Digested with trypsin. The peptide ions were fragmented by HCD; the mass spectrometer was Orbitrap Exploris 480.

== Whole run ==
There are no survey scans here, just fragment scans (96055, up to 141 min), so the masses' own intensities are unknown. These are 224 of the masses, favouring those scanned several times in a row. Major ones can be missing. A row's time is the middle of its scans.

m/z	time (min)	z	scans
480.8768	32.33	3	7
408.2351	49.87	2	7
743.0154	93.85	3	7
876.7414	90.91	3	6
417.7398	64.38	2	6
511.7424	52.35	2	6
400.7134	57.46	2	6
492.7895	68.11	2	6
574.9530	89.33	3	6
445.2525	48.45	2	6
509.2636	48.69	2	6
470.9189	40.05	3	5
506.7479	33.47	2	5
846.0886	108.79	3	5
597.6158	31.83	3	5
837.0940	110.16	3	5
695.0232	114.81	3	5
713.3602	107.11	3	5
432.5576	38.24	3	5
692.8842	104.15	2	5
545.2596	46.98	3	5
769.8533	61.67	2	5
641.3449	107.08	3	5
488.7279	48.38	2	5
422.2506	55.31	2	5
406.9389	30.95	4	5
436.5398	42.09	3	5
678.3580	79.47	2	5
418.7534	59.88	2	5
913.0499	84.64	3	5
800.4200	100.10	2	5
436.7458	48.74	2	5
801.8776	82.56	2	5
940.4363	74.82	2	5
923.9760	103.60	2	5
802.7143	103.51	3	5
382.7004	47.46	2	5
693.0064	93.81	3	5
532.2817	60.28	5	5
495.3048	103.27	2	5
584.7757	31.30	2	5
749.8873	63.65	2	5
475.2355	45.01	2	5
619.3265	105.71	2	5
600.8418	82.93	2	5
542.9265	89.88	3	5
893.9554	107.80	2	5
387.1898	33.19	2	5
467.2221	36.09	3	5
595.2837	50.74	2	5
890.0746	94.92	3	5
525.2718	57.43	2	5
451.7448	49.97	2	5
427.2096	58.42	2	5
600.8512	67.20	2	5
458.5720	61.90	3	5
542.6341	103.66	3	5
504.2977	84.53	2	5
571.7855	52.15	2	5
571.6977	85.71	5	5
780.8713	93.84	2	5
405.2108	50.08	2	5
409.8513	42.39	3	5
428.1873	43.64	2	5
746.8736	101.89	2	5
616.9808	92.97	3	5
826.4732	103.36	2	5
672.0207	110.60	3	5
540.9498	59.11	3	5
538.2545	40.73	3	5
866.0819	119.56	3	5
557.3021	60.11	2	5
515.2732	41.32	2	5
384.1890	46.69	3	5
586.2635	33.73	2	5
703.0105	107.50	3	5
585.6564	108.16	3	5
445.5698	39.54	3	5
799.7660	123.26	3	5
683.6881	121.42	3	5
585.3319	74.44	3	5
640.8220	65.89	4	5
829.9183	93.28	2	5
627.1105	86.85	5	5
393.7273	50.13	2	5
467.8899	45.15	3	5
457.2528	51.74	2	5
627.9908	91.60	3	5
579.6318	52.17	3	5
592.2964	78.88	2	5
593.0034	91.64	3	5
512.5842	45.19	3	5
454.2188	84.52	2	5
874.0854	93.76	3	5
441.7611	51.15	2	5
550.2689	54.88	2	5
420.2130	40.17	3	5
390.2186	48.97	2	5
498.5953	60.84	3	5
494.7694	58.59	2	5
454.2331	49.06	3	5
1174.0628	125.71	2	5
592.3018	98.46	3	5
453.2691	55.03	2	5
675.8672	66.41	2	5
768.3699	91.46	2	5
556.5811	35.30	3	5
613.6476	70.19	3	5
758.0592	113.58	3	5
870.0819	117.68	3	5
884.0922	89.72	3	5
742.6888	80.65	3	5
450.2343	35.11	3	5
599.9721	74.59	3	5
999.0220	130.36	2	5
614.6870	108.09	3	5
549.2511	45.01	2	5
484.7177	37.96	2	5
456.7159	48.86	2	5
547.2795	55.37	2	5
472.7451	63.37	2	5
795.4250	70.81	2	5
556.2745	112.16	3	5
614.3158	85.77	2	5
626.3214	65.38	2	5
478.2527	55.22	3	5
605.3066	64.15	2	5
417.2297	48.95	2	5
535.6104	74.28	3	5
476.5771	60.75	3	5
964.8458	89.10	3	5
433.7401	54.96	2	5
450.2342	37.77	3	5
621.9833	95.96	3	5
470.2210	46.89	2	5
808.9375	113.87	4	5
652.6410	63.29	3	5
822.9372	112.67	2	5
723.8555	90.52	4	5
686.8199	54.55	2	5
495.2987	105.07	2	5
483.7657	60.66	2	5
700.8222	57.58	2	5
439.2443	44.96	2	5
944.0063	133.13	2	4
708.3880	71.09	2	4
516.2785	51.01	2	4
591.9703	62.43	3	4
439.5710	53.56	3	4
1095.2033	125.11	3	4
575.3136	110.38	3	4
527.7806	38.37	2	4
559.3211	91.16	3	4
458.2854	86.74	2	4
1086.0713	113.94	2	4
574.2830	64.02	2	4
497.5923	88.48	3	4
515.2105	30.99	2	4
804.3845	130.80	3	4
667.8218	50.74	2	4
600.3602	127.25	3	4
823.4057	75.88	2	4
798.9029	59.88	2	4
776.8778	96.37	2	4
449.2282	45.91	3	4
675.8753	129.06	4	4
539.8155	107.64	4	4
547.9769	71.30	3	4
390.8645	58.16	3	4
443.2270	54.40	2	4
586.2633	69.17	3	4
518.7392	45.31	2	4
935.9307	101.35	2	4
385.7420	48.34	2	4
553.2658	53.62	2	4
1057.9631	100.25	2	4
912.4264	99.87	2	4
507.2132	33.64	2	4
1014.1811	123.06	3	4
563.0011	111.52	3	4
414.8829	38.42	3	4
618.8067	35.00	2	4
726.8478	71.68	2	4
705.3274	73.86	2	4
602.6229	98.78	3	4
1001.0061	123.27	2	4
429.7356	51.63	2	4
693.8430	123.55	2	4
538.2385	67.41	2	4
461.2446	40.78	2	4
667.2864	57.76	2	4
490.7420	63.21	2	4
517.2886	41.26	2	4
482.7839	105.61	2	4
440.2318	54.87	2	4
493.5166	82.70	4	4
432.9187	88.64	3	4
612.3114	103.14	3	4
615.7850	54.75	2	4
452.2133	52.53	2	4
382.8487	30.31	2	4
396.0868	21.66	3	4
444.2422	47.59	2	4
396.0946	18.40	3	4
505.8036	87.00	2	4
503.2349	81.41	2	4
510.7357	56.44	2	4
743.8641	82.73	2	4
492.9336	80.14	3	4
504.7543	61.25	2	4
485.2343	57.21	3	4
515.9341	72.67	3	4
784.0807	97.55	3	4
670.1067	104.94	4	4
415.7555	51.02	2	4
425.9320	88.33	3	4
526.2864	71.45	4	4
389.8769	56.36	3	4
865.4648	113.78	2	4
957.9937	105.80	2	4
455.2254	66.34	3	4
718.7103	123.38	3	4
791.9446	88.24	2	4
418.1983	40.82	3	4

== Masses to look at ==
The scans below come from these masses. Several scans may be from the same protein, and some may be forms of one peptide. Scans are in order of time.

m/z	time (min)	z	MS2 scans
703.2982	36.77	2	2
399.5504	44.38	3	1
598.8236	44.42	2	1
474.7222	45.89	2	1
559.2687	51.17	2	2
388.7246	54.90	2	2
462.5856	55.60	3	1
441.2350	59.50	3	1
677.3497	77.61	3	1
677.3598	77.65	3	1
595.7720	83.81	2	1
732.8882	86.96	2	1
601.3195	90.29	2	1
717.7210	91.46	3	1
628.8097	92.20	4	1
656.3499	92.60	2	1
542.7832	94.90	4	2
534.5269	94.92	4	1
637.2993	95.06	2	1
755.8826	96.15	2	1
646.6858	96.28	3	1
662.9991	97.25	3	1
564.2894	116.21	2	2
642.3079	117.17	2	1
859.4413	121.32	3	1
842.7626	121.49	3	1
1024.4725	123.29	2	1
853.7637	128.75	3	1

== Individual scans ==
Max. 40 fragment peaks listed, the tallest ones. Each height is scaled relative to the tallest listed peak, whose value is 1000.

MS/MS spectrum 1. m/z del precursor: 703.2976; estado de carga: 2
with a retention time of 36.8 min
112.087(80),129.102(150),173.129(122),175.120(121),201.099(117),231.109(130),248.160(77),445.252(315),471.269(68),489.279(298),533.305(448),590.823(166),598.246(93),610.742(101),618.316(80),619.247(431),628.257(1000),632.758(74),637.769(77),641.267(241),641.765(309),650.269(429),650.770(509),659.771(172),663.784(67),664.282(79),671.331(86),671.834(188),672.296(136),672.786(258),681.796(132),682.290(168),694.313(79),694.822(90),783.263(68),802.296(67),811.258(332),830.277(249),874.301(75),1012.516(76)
Identified fragments: none
Sequences that fit: none found

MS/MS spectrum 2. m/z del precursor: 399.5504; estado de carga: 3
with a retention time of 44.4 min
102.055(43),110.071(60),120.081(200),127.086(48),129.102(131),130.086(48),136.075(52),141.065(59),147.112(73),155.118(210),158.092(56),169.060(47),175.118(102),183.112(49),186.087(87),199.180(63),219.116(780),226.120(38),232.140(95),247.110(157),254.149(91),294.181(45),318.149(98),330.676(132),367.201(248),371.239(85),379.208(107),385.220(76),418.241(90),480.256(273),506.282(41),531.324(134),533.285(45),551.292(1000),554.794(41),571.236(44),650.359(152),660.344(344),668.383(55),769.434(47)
Identified fragments: y1 +R = 175.118 | y4 +TAA = 418.241 | y5 +L = 531.324 | y6 +H = 668.383 | y7 +T = 769.434 | y7++ = 385.220 | y9++ +LE = 506.282 | b2 +AN = 186.087 | y10-NH3++ = 554.794 | b2-NH3 = 169.060 | a2 = 158.092 | immonium E = 102.055 | immonium H = 110.071
Sequences that fit:
- ANLETHLTAAR - near certain
Protein: ATP-binding component of ABC transporter (pRL110033, Q1M704, Rhizobium johnstonii)
Another precursor seems to contribute: M[Oxidation]VATFGR (2+, m/z 399.20): y2 = 232.140 | b2 = 247.110 | b3 = 318.149 | y3 = 379.208 | y4 = 480.256 | y5 = 551.292 | y6 = 650.359

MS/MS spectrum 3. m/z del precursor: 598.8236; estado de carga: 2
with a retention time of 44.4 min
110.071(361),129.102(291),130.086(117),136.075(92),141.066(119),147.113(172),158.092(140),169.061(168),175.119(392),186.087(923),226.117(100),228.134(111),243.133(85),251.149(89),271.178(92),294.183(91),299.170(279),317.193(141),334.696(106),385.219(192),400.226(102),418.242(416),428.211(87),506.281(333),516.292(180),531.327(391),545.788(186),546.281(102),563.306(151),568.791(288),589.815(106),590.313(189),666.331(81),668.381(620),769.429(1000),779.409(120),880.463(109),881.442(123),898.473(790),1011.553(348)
Same neutral mass as scan 2, in a different charge state and at about the same time. The peaks in common include scan 2's b2, y1, y4, y5, y6, y7, y7++ and y9++.
Identified fragments: y1 +R = 175.119 | y3 +AA = 317.193 | y4 +T = 418.242 | y5 +L = 531.327 | y6 +H = 668.381 | y6++ = 334.696 | y7 +T = 769.429 | y7++ = 385.219 | y8 +E = 898.473 | y9 +L = 1011.553 | y9++ = 506.281 | y10++ +N = 563.306 | b2 +AN = 186.087 | b3 +L = 299.170 | b4 +E = 428.211 | b7 +THL = 779.409 | b8 +T = 880.463 | y4-H2O = 400.226 | y8-NH3 = 881.442 | b2-NH3 = 169.061 | a2 = 158.092 | a3 = 271.178 | precursor-H2O++ = 589.815 | precursor-NH3++ = 590.313 | int NL = 228.134 | int LE = 243.133 | int HL = 251.149 | immonium H = 110.071
Sequences that fit:
- ANLETHLTAAR - near certain
Protein: ATP-binding component of ABC transporter (pRL110033, Q1M704, Rhizobium johnstonii)

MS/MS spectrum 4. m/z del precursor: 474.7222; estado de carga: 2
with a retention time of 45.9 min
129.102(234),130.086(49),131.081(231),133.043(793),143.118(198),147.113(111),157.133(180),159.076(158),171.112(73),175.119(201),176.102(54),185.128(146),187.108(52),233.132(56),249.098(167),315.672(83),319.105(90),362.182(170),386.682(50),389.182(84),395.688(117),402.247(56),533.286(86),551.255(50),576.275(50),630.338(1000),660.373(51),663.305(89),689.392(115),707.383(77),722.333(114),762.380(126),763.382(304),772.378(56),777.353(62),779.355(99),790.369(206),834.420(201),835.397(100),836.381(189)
Identified fragments: y1 +R = 175.119 | y3 +NI = 402.247 | y4 +M = 533.286 | y5 +P = 630.338 | y5++ = 315.672 | y6 +C[Carbamidomethyl] = 790.369 | y6++ = 395.688 | b2 +SA = 159.076 | b3 +C[Carbamidomethyl] = 319.105 | a2 = 131.081 | immonium C(cam) = 133.043
Sequences that fit:
- SAC[Carbamidomethyl]PMNIR - very likely
Protein: Glutathione S-transferase (RL4625, Q1MAD0, Rhizobium johnstonii)

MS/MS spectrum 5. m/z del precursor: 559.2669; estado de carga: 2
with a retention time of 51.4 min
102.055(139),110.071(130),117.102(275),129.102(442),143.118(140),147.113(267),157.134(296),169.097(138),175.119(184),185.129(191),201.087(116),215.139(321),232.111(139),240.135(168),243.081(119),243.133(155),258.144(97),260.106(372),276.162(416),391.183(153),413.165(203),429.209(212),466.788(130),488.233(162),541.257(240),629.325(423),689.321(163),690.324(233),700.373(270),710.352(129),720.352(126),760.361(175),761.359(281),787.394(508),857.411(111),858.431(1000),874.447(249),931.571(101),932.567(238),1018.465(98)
Identified fragments: y1 +R = 175.119 | y5 = 629.325 | y7 +SA = 787.394 | y8 +A = 858.431 | y9 +C[Carbamidomethyl] = 1018.465 | b2 +VC[Carbamidomethyl] = 260.106 | a2 = 232.111 | immonium E = 102.055
Sequences that fit:
- VC[Carbamidomethyl]ASAPDLER - near certain
Protein: Two-component response regulator transcriptional regulatory protein (RL1642, Q1MIS3, Rhizobium johnstonii)

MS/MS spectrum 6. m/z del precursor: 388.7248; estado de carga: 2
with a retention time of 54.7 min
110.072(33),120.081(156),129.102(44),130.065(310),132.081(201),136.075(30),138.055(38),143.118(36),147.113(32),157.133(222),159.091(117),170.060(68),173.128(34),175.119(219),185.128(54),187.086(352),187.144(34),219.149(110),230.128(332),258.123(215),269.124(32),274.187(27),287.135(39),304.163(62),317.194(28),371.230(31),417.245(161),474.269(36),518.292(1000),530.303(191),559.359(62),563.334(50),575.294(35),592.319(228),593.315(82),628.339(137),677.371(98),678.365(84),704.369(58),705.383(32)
Identified fragments: y1 +R = 175.119 | y5 = 530.303 | y6 +F = 677.371 | b3 +VFG = 304.163 | a2 = 219.149 | immonium F = 120.081
Sequences that fit:
- VFGANLR - likely
Protein: Substrate-binding component of ABC transporter (pRL120172, Q1M4T6, Rhizobium johnstonii), if the peptide is right

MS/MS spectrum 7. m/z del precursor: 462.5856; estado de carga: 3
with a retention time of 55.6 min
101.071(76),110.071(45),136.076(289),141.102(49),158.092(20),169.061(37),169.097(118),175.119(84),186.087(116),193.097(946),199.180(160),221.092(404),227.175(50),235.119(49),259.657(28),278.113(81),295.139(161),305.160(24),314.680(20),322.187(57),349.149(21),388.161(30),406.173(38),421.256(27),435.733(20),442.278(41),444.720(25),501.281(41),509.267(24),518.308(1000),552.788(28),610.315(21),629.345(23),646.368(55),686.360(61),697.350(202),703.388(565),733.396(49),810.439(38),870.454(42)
Identified fragments: none
Sequences that fit: no peptide assigned
A peptide near this m/z would explain some peaks: GYGQPVFR (2+, m/z 462.24): y1 = 175.119 | b2 = 221.092 | b3 = 278.113 | y2 = 322.187 | b4 = 406.173 | y3 = 421.256 | y4 = 518.308 | y5 = 646.368 | y6 = 703.388

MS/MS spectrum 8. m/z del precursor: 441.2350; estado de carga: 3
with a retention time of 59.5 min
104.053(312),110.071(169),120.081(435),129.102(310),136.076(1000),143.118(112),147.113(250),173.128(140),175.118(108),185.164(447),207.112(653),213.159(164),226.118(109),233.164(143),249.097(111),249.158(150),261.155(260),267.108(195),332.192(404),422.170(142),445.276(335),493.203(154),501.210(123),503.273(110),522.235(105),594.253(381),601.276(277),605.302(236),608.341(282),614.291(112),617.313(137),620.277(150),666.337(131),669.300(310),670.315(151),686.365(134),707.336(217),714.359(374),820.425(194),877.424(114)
Identified fragments: y1 +K = 147.113 | y2 +N = 261.155 | y3 +A = 332.192 | y4 +I = 445.276 | y5 +Y = 608.341 | b5 = 601.276 | b6 +L = 714.359 | b7 +Y = 877.424 | y1-H2O = 129.102 | a6 = 686.365 | immonium M = 104.053 | immonium Y = 136.076
Sequences that fit:
- MDRPTLYIANK - near certain
Protein: Glutathione S-transferase (RL4625, Q1MAD0, Rhizobium johnstonii)
Another precursor seems to contribute: SFEHLITAC[Carbamidomethyl]DK (3+, m/z 440.88): y3 = 422.170 | b4 = 501.210 | y5 = 594.253 | b5 = 614.291 | y6 = 707.336 | y7 = 820.425

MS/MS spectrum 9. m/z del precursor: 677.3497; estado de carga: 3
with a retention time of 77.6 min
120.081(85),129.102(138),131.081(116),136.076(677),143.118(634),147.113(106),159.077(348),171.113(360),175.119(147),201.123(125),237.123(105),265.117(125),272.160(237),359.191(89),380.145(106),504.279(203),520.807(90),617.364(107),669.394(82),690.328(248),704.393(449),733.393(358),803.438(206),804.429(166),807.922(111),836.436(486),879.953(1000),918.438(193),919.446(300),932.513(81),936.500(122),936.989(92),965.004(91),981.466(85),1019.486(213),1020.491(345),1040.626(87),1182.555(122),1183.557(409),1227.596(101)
Identified fragments: y1 +R = 175.119 | y4 +SLE = 504.279 | y5 +L = 617.364 | y6 +S = 704.393 | y8 +EV = 932.513 | y15++ = 807.922 | y16++ +G = 836.436 | y17++ +S = 879.953 | y18++ +L = 936.500 | y19++ +G = 965.004 | b2 +TG = 159.077 | b3 +L = 272.160 | b4 +S = 359.191 | b13 = 1227.596 | a2 = 131.081 | int LS = 201.123
Sequences that fit:
- TGLSGGSRPVADEVSLSLER - very likely
Protein: Oxidoreductase (pRL120180, Q1M4S8, Rhizobium johnstonii)
Another precursor seems to contribute: AVYTDIAEDDLK (2+, m/z 676.83): y1 = 147.113 | b2 = 171.113 | y6 = 690.328 | y8 = 918.438 | y9 = 1019.486 | y10 = 1182.555

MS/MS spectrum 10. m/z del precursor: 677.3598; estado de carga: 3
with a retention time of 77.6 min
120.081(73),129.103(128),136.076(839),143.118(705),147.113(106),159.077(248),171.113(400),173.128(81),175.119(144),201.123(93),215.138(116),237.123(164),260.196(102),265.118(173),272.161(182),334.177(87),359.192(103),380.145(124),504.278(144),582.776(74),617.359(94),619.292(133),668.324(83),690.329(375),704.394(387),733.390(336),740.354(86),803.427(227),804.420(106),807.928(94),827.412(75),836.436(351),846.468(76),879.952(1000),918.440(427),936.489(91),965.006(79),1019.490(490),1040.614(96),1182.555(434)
Same precursor as scan 9 and at about the same time. Recurring here: scan 9's y4, y5, y6, y15++, y16++, y17++, y18++ and y19++.
Identified fragments: y1 +R = 175.119 | y4 +SLE = 504.278 | y5 +L = 617.359 | y6 +S = 704.394 | y15++ = 807.928 | y16++ +G = 836.436 | y17++ +S = 879.952 | y18++ +L = 936.489 | y19++ +G = 965.006 | b2 +TG = 159.077 | b3 +L = 272.161 | b4 +S = 359.192
Sequences that fit:
- TGLSGGSRPVADEVSLSLER - very likely
Protein: Oxidoreductase (pRL120180, Q1M4S8, Rhizobium johnstonii)
Another precursor seems to contribute: AVYTDIAEDDLK (2+, m/z 676.83): y1 = 147.113 | b2 = 171.113 | y2 = 260.196 | b3 = 334.177 | y5 = 619.292 | y6 = 690.329 | y8 = 918.440 | y9 = 1019.490 | y10 = 1182.555

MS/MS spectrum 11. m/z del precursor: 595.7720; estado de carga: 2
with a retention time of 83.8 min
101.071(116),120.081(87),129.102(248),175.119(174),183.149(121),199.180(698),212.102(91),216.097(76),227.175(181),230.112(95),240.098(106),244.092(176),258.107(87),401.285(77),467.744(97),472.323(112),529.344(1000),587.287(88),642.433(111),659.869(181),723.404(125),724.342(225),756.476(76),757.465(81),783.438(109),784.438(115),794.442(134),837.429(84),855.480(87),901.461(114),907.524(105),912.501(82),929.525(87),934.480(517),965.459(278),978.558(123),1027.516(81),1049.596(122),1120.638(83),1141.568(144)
Identified fragments: none
Sequences that fit: no reliable match
A peptide near this m/z would explain some peaks: KLLDQGQAGDNIGALIR (3+, m/z 594.67): y1 = 175.119 | y3 = 401.285 | y4 = 472.323 | y5 = 529.344 | y6 = 642.433 | y7 = 756.476 | b7 = 783.438

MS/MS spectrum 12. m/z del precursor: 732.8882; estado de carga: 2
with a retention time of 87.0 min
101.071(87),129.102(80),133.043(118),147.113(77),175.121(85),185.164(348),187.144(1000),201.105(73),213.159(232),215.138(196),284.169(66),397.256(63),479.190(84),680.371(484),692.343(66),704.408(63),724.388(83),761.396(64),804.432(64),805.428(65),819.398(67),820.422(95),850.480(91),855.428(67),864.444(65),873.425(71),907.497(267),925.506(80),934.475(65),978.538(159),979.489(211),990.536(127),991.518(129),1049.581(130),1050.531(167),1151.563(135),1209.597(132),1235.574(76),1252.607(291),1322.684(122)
Identified fragments: y1 +K = 147.113 | y8 = 864.444 | y9 +D = 979.489 | y11 +TA = 1151.563 | y12 +T = 1252.607 | b2 +VI = 213.159 | y1-H2O = 129.102 | y12-NH3 = 1235.574 | a2 = 185.164
Sequences that fit:
- VITTADEMASIVSK - very likely
Protein: Flagellar basal-body rod protein FlgG (flgG, Q1MLE9, Rhizobium johnstonii)
Another precursor seems to contribute: TIGGENTTVLC[Carbamidomethyl]AAGGLPGELHK (3+, m/z 732.38): b2 = 215.138 | y2 = 284.169 | y3 = 397.256 | y6 = 680.371 | y8 = 850.480 | b9 = 873.425 | y9 = 907.497 | y10 = 978.538 | y11 = 1049.581 | y12 = 1209.597 | y13 = 1322.684

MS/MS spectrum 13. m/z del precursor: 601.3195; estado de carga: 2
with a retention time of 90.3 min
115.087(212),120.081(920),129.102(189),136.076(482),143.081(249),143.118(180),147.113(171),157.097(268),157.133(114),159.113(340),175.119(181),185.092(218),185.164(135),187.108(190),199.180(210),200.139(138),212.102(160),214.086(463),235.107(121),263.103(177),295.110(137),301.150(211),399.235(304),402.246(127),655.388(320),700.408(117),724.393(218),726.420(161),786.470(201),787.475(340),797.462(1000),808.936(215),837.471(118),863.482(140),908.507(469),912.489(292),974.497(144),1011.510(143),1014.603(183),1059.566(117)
Identified fragments: y1 +R = 175.119 | y3 +LN = 402.246 | y6 +NAI = 700.408 | y7 +P = 797.462 | y7++ = 399.235 | y8 +D = 912.489 | y9 +F = 1059.566 | b2 +AA = 143.081 | a2 = 115.087 | immonium F = 120.081
Sequences that fit:
- AAFDPNAILNR - near certain
Protein: Oxidoreductase (pRL120180, Q1M4S8, Rhizobium johnstonii)

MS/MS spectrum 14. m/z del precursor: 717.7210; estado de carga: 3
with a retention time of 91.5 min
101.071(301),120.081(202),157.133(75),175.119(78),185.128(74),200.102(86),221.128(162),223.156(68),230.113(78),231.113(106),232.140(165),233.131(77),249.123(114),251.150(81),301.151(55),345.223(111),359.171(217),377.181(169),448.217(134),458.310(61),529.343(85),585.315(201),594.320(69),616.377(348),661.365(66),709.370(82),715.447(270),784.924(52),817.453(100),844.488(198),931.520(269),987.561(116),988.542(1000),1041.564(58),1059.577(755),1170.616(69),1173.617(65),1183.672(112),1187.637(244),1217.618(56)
Identified fragments: y1 +R = 175.119 | y3 +AV = 345.223 | y6 +QTS = 661.365 | y8 +GV = 817.453 | y10 +GL = 987.561 | y16++ = 784.924 | immonium Q = 101.071
Sequences that fit:
- ANQAVVPEGANIGLGVQTSAVR - very likely
Protein: Flagellar basal-body rod protein FlgG (flgG, Q1MLE9, Rhizobium johnstonii)

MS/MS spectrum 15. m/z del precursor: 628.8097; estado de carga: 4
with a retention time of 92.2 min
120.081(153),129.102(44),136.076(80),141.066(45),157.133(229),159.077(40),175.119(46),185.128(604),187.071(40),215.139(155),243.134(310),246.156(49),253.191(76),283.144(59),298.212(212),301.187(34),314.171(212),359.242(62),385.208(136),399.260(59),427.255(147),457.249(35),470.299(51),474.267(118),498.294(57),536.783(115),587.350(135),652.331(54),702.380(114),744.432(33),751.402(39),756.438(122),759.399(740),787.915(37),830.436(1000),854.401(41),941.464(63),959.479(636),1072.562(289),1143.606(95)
Identified fragments: none
Sequences that fit: no peptide assigned
A peptide near this m/z would explain some peaks: LALEAGDIDIAR (2+, m/z 628.84): y1 = 175.119 | b2 = 185.128 | y2 = 246.156 | b3 = 298.212 | y3 = 359.242 | b4 = 427.255 | y4 = 474.267 | b5 = 498.294 | y5 = 587.350 | y6 = 702.380 | y7 = 759.399 | y8 = 830.436 | y9 = 959.479 | y10 = 1072.562 | y11 = 1143.606

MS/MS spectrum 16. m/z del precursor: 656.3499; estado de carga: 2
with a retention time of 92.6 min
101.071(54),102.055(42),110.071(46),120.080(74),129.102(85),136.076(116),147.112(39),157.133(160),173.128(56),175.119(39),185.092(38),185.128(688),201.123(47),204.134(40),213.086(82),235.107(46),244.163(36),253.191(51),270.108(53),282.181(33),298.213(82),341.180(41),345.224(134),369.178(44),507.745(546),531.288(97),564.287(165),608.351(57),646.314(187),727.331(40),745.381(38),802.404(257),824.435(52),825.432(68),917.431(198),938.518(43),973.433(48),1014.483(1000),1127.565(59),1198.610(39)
Identified fragments: y1 +R = 175.119 | y3 +IG = 345.224 | y5 +AD = 531.288 | y6 +D = 646.314 | y7 +V = 745.381 | y8 +G = 802.404 | y9 +D = 917.431 | y10 +P = 1014.483 | y10++ = 507.745 | y11 +L = 1127.565 | y11++ = 564.287 | y12 +A = 1198.610 | b2 +IA = 185.128 | b3 +L = 298.213 | a2 = 157.133 | int PD-CO = 185.092 | int PD = 213.086 | int PDG = 270.108 | int ALP = 282.181 | int PDGV = 369.178
Sequences that fit:
- IALPDGVDADIGR - near certain
Protein: Glutathione S-transferase (RL4625, Q1MAD0, Rhizobium johnstonii)

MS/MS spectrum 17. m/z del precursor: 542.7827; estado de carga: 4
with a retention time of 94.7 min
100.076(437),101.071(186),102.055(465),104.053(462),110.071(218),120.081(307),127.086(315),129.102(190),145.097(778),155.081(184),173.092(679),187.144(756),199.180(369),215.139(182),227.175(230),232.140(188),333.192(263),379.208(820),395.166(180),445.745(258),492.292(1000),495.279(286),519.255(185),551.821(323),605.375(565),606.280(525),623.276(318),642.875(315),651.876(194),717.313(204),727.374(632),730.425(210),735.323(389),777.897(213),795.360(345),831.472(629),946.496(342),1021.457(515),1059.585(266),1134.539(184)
Identified fragments: none
Sequences that fit: not identified
A peptide near this m/z would explain some peaks: ATGEAHLDPEILFGR (3+, m/z 542.61): b2 = 173.092 | y2 = 232.140 | y3 = 379.208 | y4 = 492.292 | y5 = 605.375 | b8 = 795.360 | y7 = 831.472 | y8 = 946.496 | b10 = 1021.457 | y9 = 1059.585 | b11 = 1134.539

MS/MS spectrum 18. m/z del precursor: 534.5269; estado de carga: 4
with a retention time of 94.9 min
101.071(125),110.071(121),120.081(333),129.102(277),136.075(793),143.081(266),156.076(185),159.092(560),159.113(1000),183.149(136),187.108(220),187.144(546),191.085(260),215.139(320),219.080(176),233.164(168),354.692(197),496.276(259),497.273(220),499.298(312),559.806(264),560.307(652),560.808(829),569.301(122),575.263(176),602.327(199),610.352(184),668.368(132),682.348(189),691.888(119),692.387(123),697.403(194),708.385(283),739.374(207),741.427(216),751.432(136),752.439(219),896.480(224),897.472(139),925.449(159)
Identified fragments: y3++ +GIK = 159.113 | y5 +DH = 569.301 | y6 +V = 668.368 | y8 +DL = 896.480 | b2 +SV = 187.108 | y1-H2O = 129.102 | b6-H2O = 682.348 | immonium Q = 101.071 | immonium H = 110.071 | immonium W = 159.092
Sequences that fit:
- SVDLREPAGWQDLVDHGIK - very likely
Protein: Polysaccharide deacetylase (RL3556, Q1MDD3, Rhizobium johnstonii)

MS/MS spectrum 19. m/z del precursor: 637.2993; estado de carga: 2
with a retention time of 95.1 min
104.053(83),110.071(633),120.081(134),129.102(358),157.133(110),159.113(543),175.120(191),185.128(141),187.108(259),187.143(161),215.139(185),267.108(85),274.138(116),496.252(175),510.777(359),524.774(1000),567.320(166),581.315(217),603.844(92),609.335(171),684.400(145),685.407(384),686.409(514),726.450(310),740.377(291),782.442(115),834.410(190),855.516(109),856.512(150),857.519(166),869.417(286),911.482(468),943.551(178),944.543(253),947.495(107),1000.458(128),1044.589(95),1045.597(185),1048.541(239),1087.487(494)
Identified fragments: y1 +R = 175.120 | y4 +SSF = 496.252 | y5 +L = 609.335 | y6 +M = 740.377 | y7 +E = 869.417 | y8 +M = 1000.458 | y9 +S = 1087.487 | b2 +SV = 187.108 | b3 +S = 274.138 | a2 = 159.113 | immonium M = 104.053 | immonium F = 120.081
Sequences that fit:
- SVSMEMLSSFR - near certain
Protein: Glutathione S-transferase (RL4625, Q1MAD0, Rhizobium johnstonii)

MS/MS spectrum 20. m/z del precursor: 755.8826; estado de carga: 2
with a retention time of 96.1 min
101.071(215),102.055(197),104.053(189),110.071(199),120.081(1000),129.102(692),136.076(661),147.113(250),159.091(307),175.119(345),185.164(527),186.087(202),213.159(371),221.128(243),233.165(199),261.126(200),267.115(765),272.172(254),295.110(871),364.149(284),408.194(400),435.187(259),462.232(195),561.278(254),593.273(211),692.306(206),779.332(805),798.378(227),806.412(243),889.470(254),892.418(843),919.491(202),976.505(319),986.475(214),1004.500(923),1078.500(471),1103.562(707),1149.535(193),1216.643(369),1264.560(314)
Identified fragments: y1 +R = 175.119 | y4 +SEA = 462.232 | y8 = 889.470 | y9 +D = 1004.500 | y10 +V = 1103.562 | y11 +L = 1216.643 | b2 +MY = 295.110 | b3 +L = 408.194 | y9-H2O = 986.475 | a2 = 267.115 | immonium E = 102.055 | immonium M = 104.053 | immonium Y = 136.076
Sequences that fit:
- MYLVDTNIVSEAR - near certain
Protein: Ribonuclease VapC (vapC, Q1M8R2, Rhizobium johnstonii)
Another precursor seems to contribute: FTDAWLSMAGNGDK (2+, m/z 756.84): y1 = 147.113 | b3 = 364.149 | b4 = 435.187 | y7 = 692.306 | y8 = 779.332 | y9 = 892.418 | y10 = 1078.500 | y11 = 1149.535 | y12 = 1264.560

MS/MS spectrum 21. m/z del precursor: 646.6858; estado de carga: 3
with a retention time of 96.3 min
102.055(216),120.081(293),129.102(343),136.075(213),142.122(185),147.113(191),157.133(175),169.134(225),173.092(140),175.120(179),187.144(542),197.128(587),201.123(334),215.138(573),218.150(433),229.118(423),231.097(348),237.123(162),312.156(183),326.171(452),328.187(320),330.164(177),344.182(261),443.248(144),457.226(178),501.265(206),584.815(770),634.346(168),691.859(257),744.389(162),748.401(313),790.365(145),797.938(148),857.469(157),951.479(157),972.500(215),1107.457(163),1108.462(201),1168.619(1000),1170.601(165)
Identified fragments: y1 +K = 147.113 | y2 +A = 218.150 | y5 +APD = 501.265 | y7 +KD = 744.389 | y8 +I = 857.469 | y9 +D = 972.500 | y11 +PV = 1168.619 | y11++ = 584.815 | y12++ +V = 634.346 | y13++ +D = 691.859 | y14++ +L = 748.401 | y15++ +V = 797.938 | b2 +LT = 215.138 | b3 +E = 344.182 | b4 +V = 443.248 | y1-H2O = 129.102 | y2-NH3 = 201.123 | b2-H2O = 197.128 | b3-H2O = 326.171 | a2 = 187.144 | int EV = 229.118 | int TE = 231.097 | int DVP = 312.156 | int VLD = 328.187 | int TEV = 330.164 | int EVLD = 457.226 | immonium E = 102.055
Sequences that fit:
- LTEVLDVPVDIKDAPDAK - near certain
Protein: ATP-binding component of ABC transporter (pRL110033, Q1M704, Rhizobium johnstonii)

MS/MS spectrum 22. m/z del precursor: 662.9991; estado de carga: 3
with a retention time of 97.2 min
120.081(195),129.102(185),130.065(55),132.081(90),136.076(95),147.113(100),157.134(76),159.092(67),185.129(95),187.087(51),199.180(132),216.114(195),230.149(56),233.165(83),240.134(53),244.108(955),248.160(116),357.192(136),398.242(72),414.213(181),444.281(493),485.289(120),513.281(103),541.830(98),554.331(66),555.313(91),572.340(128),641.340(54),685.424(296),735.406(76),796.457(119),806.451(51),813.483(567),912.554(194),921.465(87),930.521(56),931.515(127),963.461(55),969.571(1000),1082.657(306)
Identified fragments: y1 +K = 147.113 | y7 = 735.406 | y8 +A = 806.451 | y9 +D = 921.465 | y1-H2O = 129.102 | a2 = 233.165 | immonium F = 120.081 | immonium Y = 136.076
Sequences that fit:
- IFGKDQYDVDAGFAALEK - toss-up
Protein: Substrate-binding component of ABC transporter (pRL120172, Q1M4T6, Rhizobium johnstonii), if the peptide is right
Another precursor seems to contribute: GWLGVQIQPVTK (2+, m/z 663.38): b2 = 244.108 | y2 = 248.160 | b3 = 357.192 | b4 = 414.213 | y4 = 444.281 | b5 = 513.281 | y5 = 572.340 | b6 = 641.340 | y6 = 685.424 | y7 = 813.483 | y8 = 912.554 | y9 = 969.571 | y10 = 1082.657

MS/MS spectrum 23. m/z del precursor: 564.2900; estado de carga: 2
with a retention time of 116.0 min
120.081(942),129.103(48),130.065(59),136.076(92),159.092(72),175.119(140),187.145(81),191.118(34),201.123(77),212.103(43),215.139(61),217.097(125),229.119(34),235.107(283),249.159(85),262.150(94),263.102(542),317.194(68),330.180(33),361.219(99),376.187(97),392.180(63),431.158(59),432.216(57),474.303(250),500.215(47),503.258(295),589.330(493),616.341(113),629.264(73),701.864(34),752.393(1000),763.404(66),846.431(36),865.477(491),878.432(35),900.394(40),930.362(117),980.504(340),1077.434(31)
Identified fragments: y1 +R = 175.119 | y2 +S = 262.150 | y3 +V = 361.219 | y4 +L = 474.303 | y5 +D = 589.330 | y6 +Y = 752.393 | y7 +I = 865.477 | y8 +D = 980.504 | b2 +FD = 263.102 | b3 +I = 376.187 | a2 = 235.107 | int DI-CO = 201.123 | int DI = 229.119 | int DIY = 392.180 | immonium F = 120.081 | immonium Y = 136.076
Sequences that fit:
- FDIYDLVSR - near certain
Protein: Glutathione S-transferase (RL4625, Q1MAD0, Rhizobium johnstonii)
Another precursor seems to contribute: M[Oxidation]PDAPTWDFIADAAR (3+, m/z 564.93): y3 = 317.194 | b4 = 431.158 | y4 = 432.216 | y5 = 503.258 | y6 = 616.341 | b6 = 629.264 | y7 = 763.404 | y8 = 878.432 | b8 = 930.362 | b9 = 1077.434

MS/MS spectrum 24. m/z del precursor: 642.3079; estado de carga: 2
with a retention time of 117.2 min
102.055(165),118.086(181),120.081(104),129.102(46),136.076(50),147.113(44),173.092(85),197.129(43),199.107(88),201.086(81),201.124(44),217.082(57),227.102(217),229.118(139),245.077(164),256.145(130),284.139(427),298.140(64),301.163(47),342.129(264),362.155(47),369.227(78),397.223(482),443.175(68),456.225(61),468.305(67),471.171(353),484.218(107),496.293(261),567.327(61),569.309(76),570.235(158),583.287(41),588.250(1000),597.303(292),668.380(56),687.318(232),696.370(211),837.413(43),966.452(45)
Identified fragments: y1 +V = 118.086 | y3 +DE = 362.155 | y5 +PE = 588.250 | y6 +V = 687.318 | b2 +AE = 201.086 | b3 +P = 298.140 | b4 +W = 484.218 | b5 +I = 597.303 | b6 +V = 696.370 | y2-H2O = 229.118 | y5-H2O = 570.235 | a2 = 173.092 | a4 = 456.225 | a5 = 569.309 | a6 = 668.380 | int VP = 197.129 | int EP-CO = 199.107 | int ED-CO = 217.082 | int EP = 227.102 | int ED = 245.077 | int PW-CO = 256.145 | int PW = 284.139 | int PED = 342.129 | int PWI = 397.223 | int PEDE = 471.171 | int PWIV = 496.293 | immonium E = 102.055
Sequences that fit:
- AEPWIVPEDEV - near certain
Protein: Glutathione S-transferase (RL4625, Q1MAD0, Rhizobium johnstonii)

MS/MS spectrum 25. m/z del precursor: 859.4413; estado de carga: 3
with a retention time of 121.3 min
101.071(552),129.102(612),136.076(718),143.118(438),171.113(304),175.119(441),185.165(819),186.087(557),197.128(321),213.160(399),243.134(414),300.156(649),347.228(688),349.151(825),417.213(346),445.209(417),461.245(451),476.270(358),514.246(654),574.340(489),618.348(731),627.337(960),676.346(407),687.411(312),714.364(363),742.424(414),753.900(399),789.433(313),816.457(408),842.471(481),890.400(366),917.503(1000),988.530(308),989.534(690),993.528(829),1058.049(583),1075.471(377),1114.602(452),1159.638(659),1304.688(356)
Identified fragments: y1 +R = 175.119 | y4 +SAQ = 461.245 | y6 +LI = 687.411 | y7 +E = 816.457 | y8 +T = 917.503 | y10 +EI = 1159.638 | y13++ +PVK = 742.424 | y18++ = 993.528 | y19++ +E = 1058.049 | y20++ +L = 1114.602 | b2 +QG = 186.087 | b3 +Y = 349.151 | b4-NH3 = 445.209 | b10-H2O = 1075.471 | a1 = 101.071 | int PV = 197.128 | int LE = 243.134 | immonium Y = 136.076
Sequences that fit:
- QGYLESSNVDPVKEITELISAQR - near certain
Protein: Flagellar basal-body rod protein FlgG (flgG, Q1MLE9, Rhizobium johnstonii)

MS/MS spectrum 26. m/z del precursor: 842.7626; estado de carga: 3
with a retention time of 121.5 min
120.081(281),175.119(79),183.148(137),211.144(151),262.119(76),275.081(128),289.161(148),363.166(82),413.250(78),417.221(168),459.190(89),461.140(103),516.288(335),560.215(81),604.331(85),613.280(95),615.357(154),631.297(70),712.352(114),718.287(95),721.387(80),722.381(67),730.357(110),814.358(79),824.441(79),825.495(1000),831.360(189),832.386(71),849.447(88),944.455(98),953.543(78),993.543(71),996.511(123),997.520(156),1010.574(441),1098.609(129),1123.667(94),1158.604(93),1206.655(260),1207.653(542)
Identified fragments: y1 +R = 175.119 | y3 +GG = 289.161 | y4 +Q = 417.221 | y5 +V = 516.288 | y6 +V = 615.357 | y8 +PL = 825.495 | y8++ = 413.250 | y9 +Q = 953.543 | y10 +G = 1010.574 | y11 +L = 1123.667 | b2 +NC[Carbamidomethyl] = 275.081 | b4 +AD = 461.140 | b5 +V = 560.215 | b7 +SA = 718.287 | b8 +I = 831.360 | b9 +L = 944.455 | y10-NH3 = 993.543 | int PL-CO = 183.148 | int PL = 211.144
Sequences that fit:
- NC[Carbamidomethyl]ADVSAILSAANDLGQPLVVQGGR with an M+1 precursor - very likely
- NC[Carbamidomethyl]ADVSAILSAAN[Deamidated]DLGQPLVVQGGR - long shot
The extra dalton could be deamidation or an isotope peak.
Protein: Oxidoreductase (pRL120180, Q1M4S8, Rhizobium johnstonii)

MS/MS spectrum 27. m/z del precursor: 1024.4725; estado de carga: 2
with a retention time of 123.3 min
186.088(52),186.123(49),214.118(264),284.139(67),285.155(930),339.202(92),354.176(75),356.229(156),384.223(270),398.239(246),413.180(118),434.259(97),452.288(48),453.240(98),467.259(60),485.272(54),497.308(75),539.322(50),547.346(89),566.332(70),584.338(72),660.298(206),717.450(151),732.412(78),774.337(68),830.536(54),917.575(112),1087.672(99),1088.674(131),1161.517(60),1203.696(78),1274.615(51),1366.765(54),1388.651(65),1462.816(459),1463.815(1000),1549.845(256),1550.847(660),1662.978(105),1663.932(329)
Identified fragments: y6 = 660.298 | y7 +N = 774.337 | b2 +NV = 214.118 | b12 = 1161.517 | b13 +I = 1274.615 | b14 +N = 1388.651 | a2 = 186.123
Sequences that fit:
- NVGDFNDTGAAVINPWETGA - toss-up
Protein: Ribonuclease VapC (vapC, Q1M8R2, Rhizobium johnstonii), if the peptide is right
Another precursor seems to contribute: VNAVLSPYDGLSIGIISSLK (2+, m/z 1023.58): b3 = 285.155 | b4 = 384.223 | y4 = 434.259 | b5 = 497.308 | y5 = 547.346 | b6 = 584.338 | y7 = 717.450 | y8 = 830.536 | y11 = 1087.672 | y14 = 1462.816 | y15 = 1549.845

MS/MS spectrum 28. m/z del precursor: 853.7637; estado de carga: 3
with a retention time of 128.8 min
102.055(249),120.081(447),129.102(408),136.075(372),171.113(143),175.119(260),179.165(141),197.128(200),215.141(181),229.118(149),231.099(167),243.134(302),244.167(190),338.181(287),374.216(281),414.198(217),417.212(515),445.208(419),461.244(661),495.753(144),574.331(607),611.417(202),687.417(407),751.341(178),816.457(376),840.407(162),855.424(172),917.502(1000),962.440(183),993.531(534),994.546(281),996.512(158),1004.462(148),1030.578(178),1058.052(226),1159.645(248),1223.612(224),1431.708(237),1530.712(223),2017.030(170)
Compared with scan 25, the neutral mass is about 17.03 Da lighter. Recurring here: scan 25's y1, y4, y6, y7, y8, y10, y18++ and y19++.
Identified fragments: y1 +R = 175.119 | y3 +AQ = 374.216 | y4 +S = 461.244 | y5 +I = 574.331 | y6 +L = 687.417 | y7 +E = 816.457 | y8 +T = 917.502 | y9 +I = 1030.578 | y10 +E = 1159.645 | y18++ = 993.531 | y19++ +E = 1058.052 | b4 = 445.208 | a4 = 417.212 | int PV = 197.128 | int IT = 215.141 | int TE = 231.099 | int LE = 243.134 | immonium E = 102.055 | immonium Y = 136.075
Sequences that fit:
- [Gln->pyro-Glu]-QGYLESSNVDPVKEITELISAQR - very likely
Protein: Flagellar basal-body rod protein FlgG (flgG, Q1MLE9, Rhizobium johnstonii)

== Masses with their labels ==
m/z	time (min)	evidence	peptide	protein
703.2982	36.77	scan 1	unknown	-
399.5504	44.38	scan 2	ANLETHLTAAR	ATP-binding component of ABC transporter (Q1M704)
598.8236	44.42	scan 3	ANLETHLTAAR	ATP-binding component of ABC transporter (Q1M704)
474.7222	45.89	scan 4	SAC[Carbamidomethyl]PMNIR	Glutathione S-transferase (Q1MAD0)
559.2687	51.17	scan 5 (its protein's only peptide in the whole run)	VC[Carbamidomethyl]ASAPDLER	Two-component response regulator transcriptional regulatory protein (Q1MIS3) (rests on one peptide)
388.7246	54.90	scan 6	VFGANLR (uncertain)	Substrate-binding component of ABC transporter (Q1M4T6), if the peptide is right
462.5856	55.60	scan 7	unknown	-
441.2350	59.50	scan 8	MDRPTLYIANK	Glutathione S-transferase (Q1MAD0)
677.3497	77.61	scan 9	TGLSGGSRPVADEVSLSLER	Oxidoreductase (Q1M4S8)
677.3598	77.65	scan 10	TGLSGGSRPVADEVSLSLER	Oxidoreductase (Q1M4S8)
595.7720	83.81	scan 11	unknown	-
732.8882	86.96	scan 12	VITTADEMASIVSK	flgG
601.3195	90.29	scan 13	AAFDPNAILNR	Oxidoreductase (Q1M4S8)
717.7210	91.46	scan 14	ANQAVVPEGANIGLGVQTSAVR	flgG
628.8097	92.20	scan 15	unknown	-
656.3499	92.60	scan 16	IALPDGVDADIGR	Glutathione S-transferase (Q1MAD0)
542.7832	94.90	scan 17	unknown	-
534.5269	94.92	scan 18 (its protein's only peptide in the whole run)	SVDLREPAGWQDLVDHGIK	Polysaccharide deacetylase (Q1MDD3) (rests on one peptide)
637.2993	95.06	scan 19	SVSMEMLSSFR	Glutathione S-transferase (Q1MAD0)
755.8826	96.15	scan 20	MYLVDTNIVSEAR	vapC
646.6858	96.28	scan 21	LTEVLDVPVDIKDAPDAK	ATP-binding component of ABC transporter (Q1M704)
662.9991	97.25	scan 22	IFGKDQYDVDAGFAALEK (uncertain)	Substrate-binding component of ABC transporter (Q1M4T6), if the peptide is right
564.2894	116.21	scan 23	FDIYDLVSR	Glutathione S-transferase (Q1MAD0)
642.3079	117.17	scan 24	AEPWIVPEDEV	Glutathione S-transferase (Q1MAD0)
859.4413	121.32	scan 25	QGYLESSNVDPVKEITELISAQR	flgG
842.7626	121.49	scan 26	NC[Carbamidomethyl]ADVSAILSAANDLGQPLVVQGGR with an M+1 precursor	Oxidoreductase (Q1M4S8)
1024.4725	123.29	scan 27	NVGDFNDTGAAVINPWETGA (uncertain)	vapC, if the peptide is right
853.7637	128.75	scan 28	[Gln->pyro-Glu]-QGYLESSNVDPVKEITELISAQR	flgG

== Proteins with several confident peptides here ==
- Scans 2, 3 and 21: 2 peptides of ATP-binding component of ABC transporter (pRL110033, Q1M704, Rhizobium johnstonii). These scans cover residues 281-291 and 363-380 of its 647 residues.
- Scans 4, 8, 16, 19, 23 and 24: 6 peptides of Glutathione S-transferase (RL4625, Q1MAD0, Rhizobium johnstonii). These scans cover residues 1-11, 98-108, 112-119, 125-137, 172-180 and 205-215 of its 215 residues.
- Scans 9, 10, 13 and 26: 3 peptides of Oxidoreductase (pRL120180, Q1M4S8, Rhizobium johnstonii). These scans cover residues 51-95 and 444-454 of its 470 residues.
- Scans 12, 14, 25 and 28: 3 peptides of Flagellar basal-body rod protein FlgG (flgG, Q1MLE9, Rhizobium johnstonii). These scans cover residues 57-78, 216-238 and 246-259 of its 262 residues.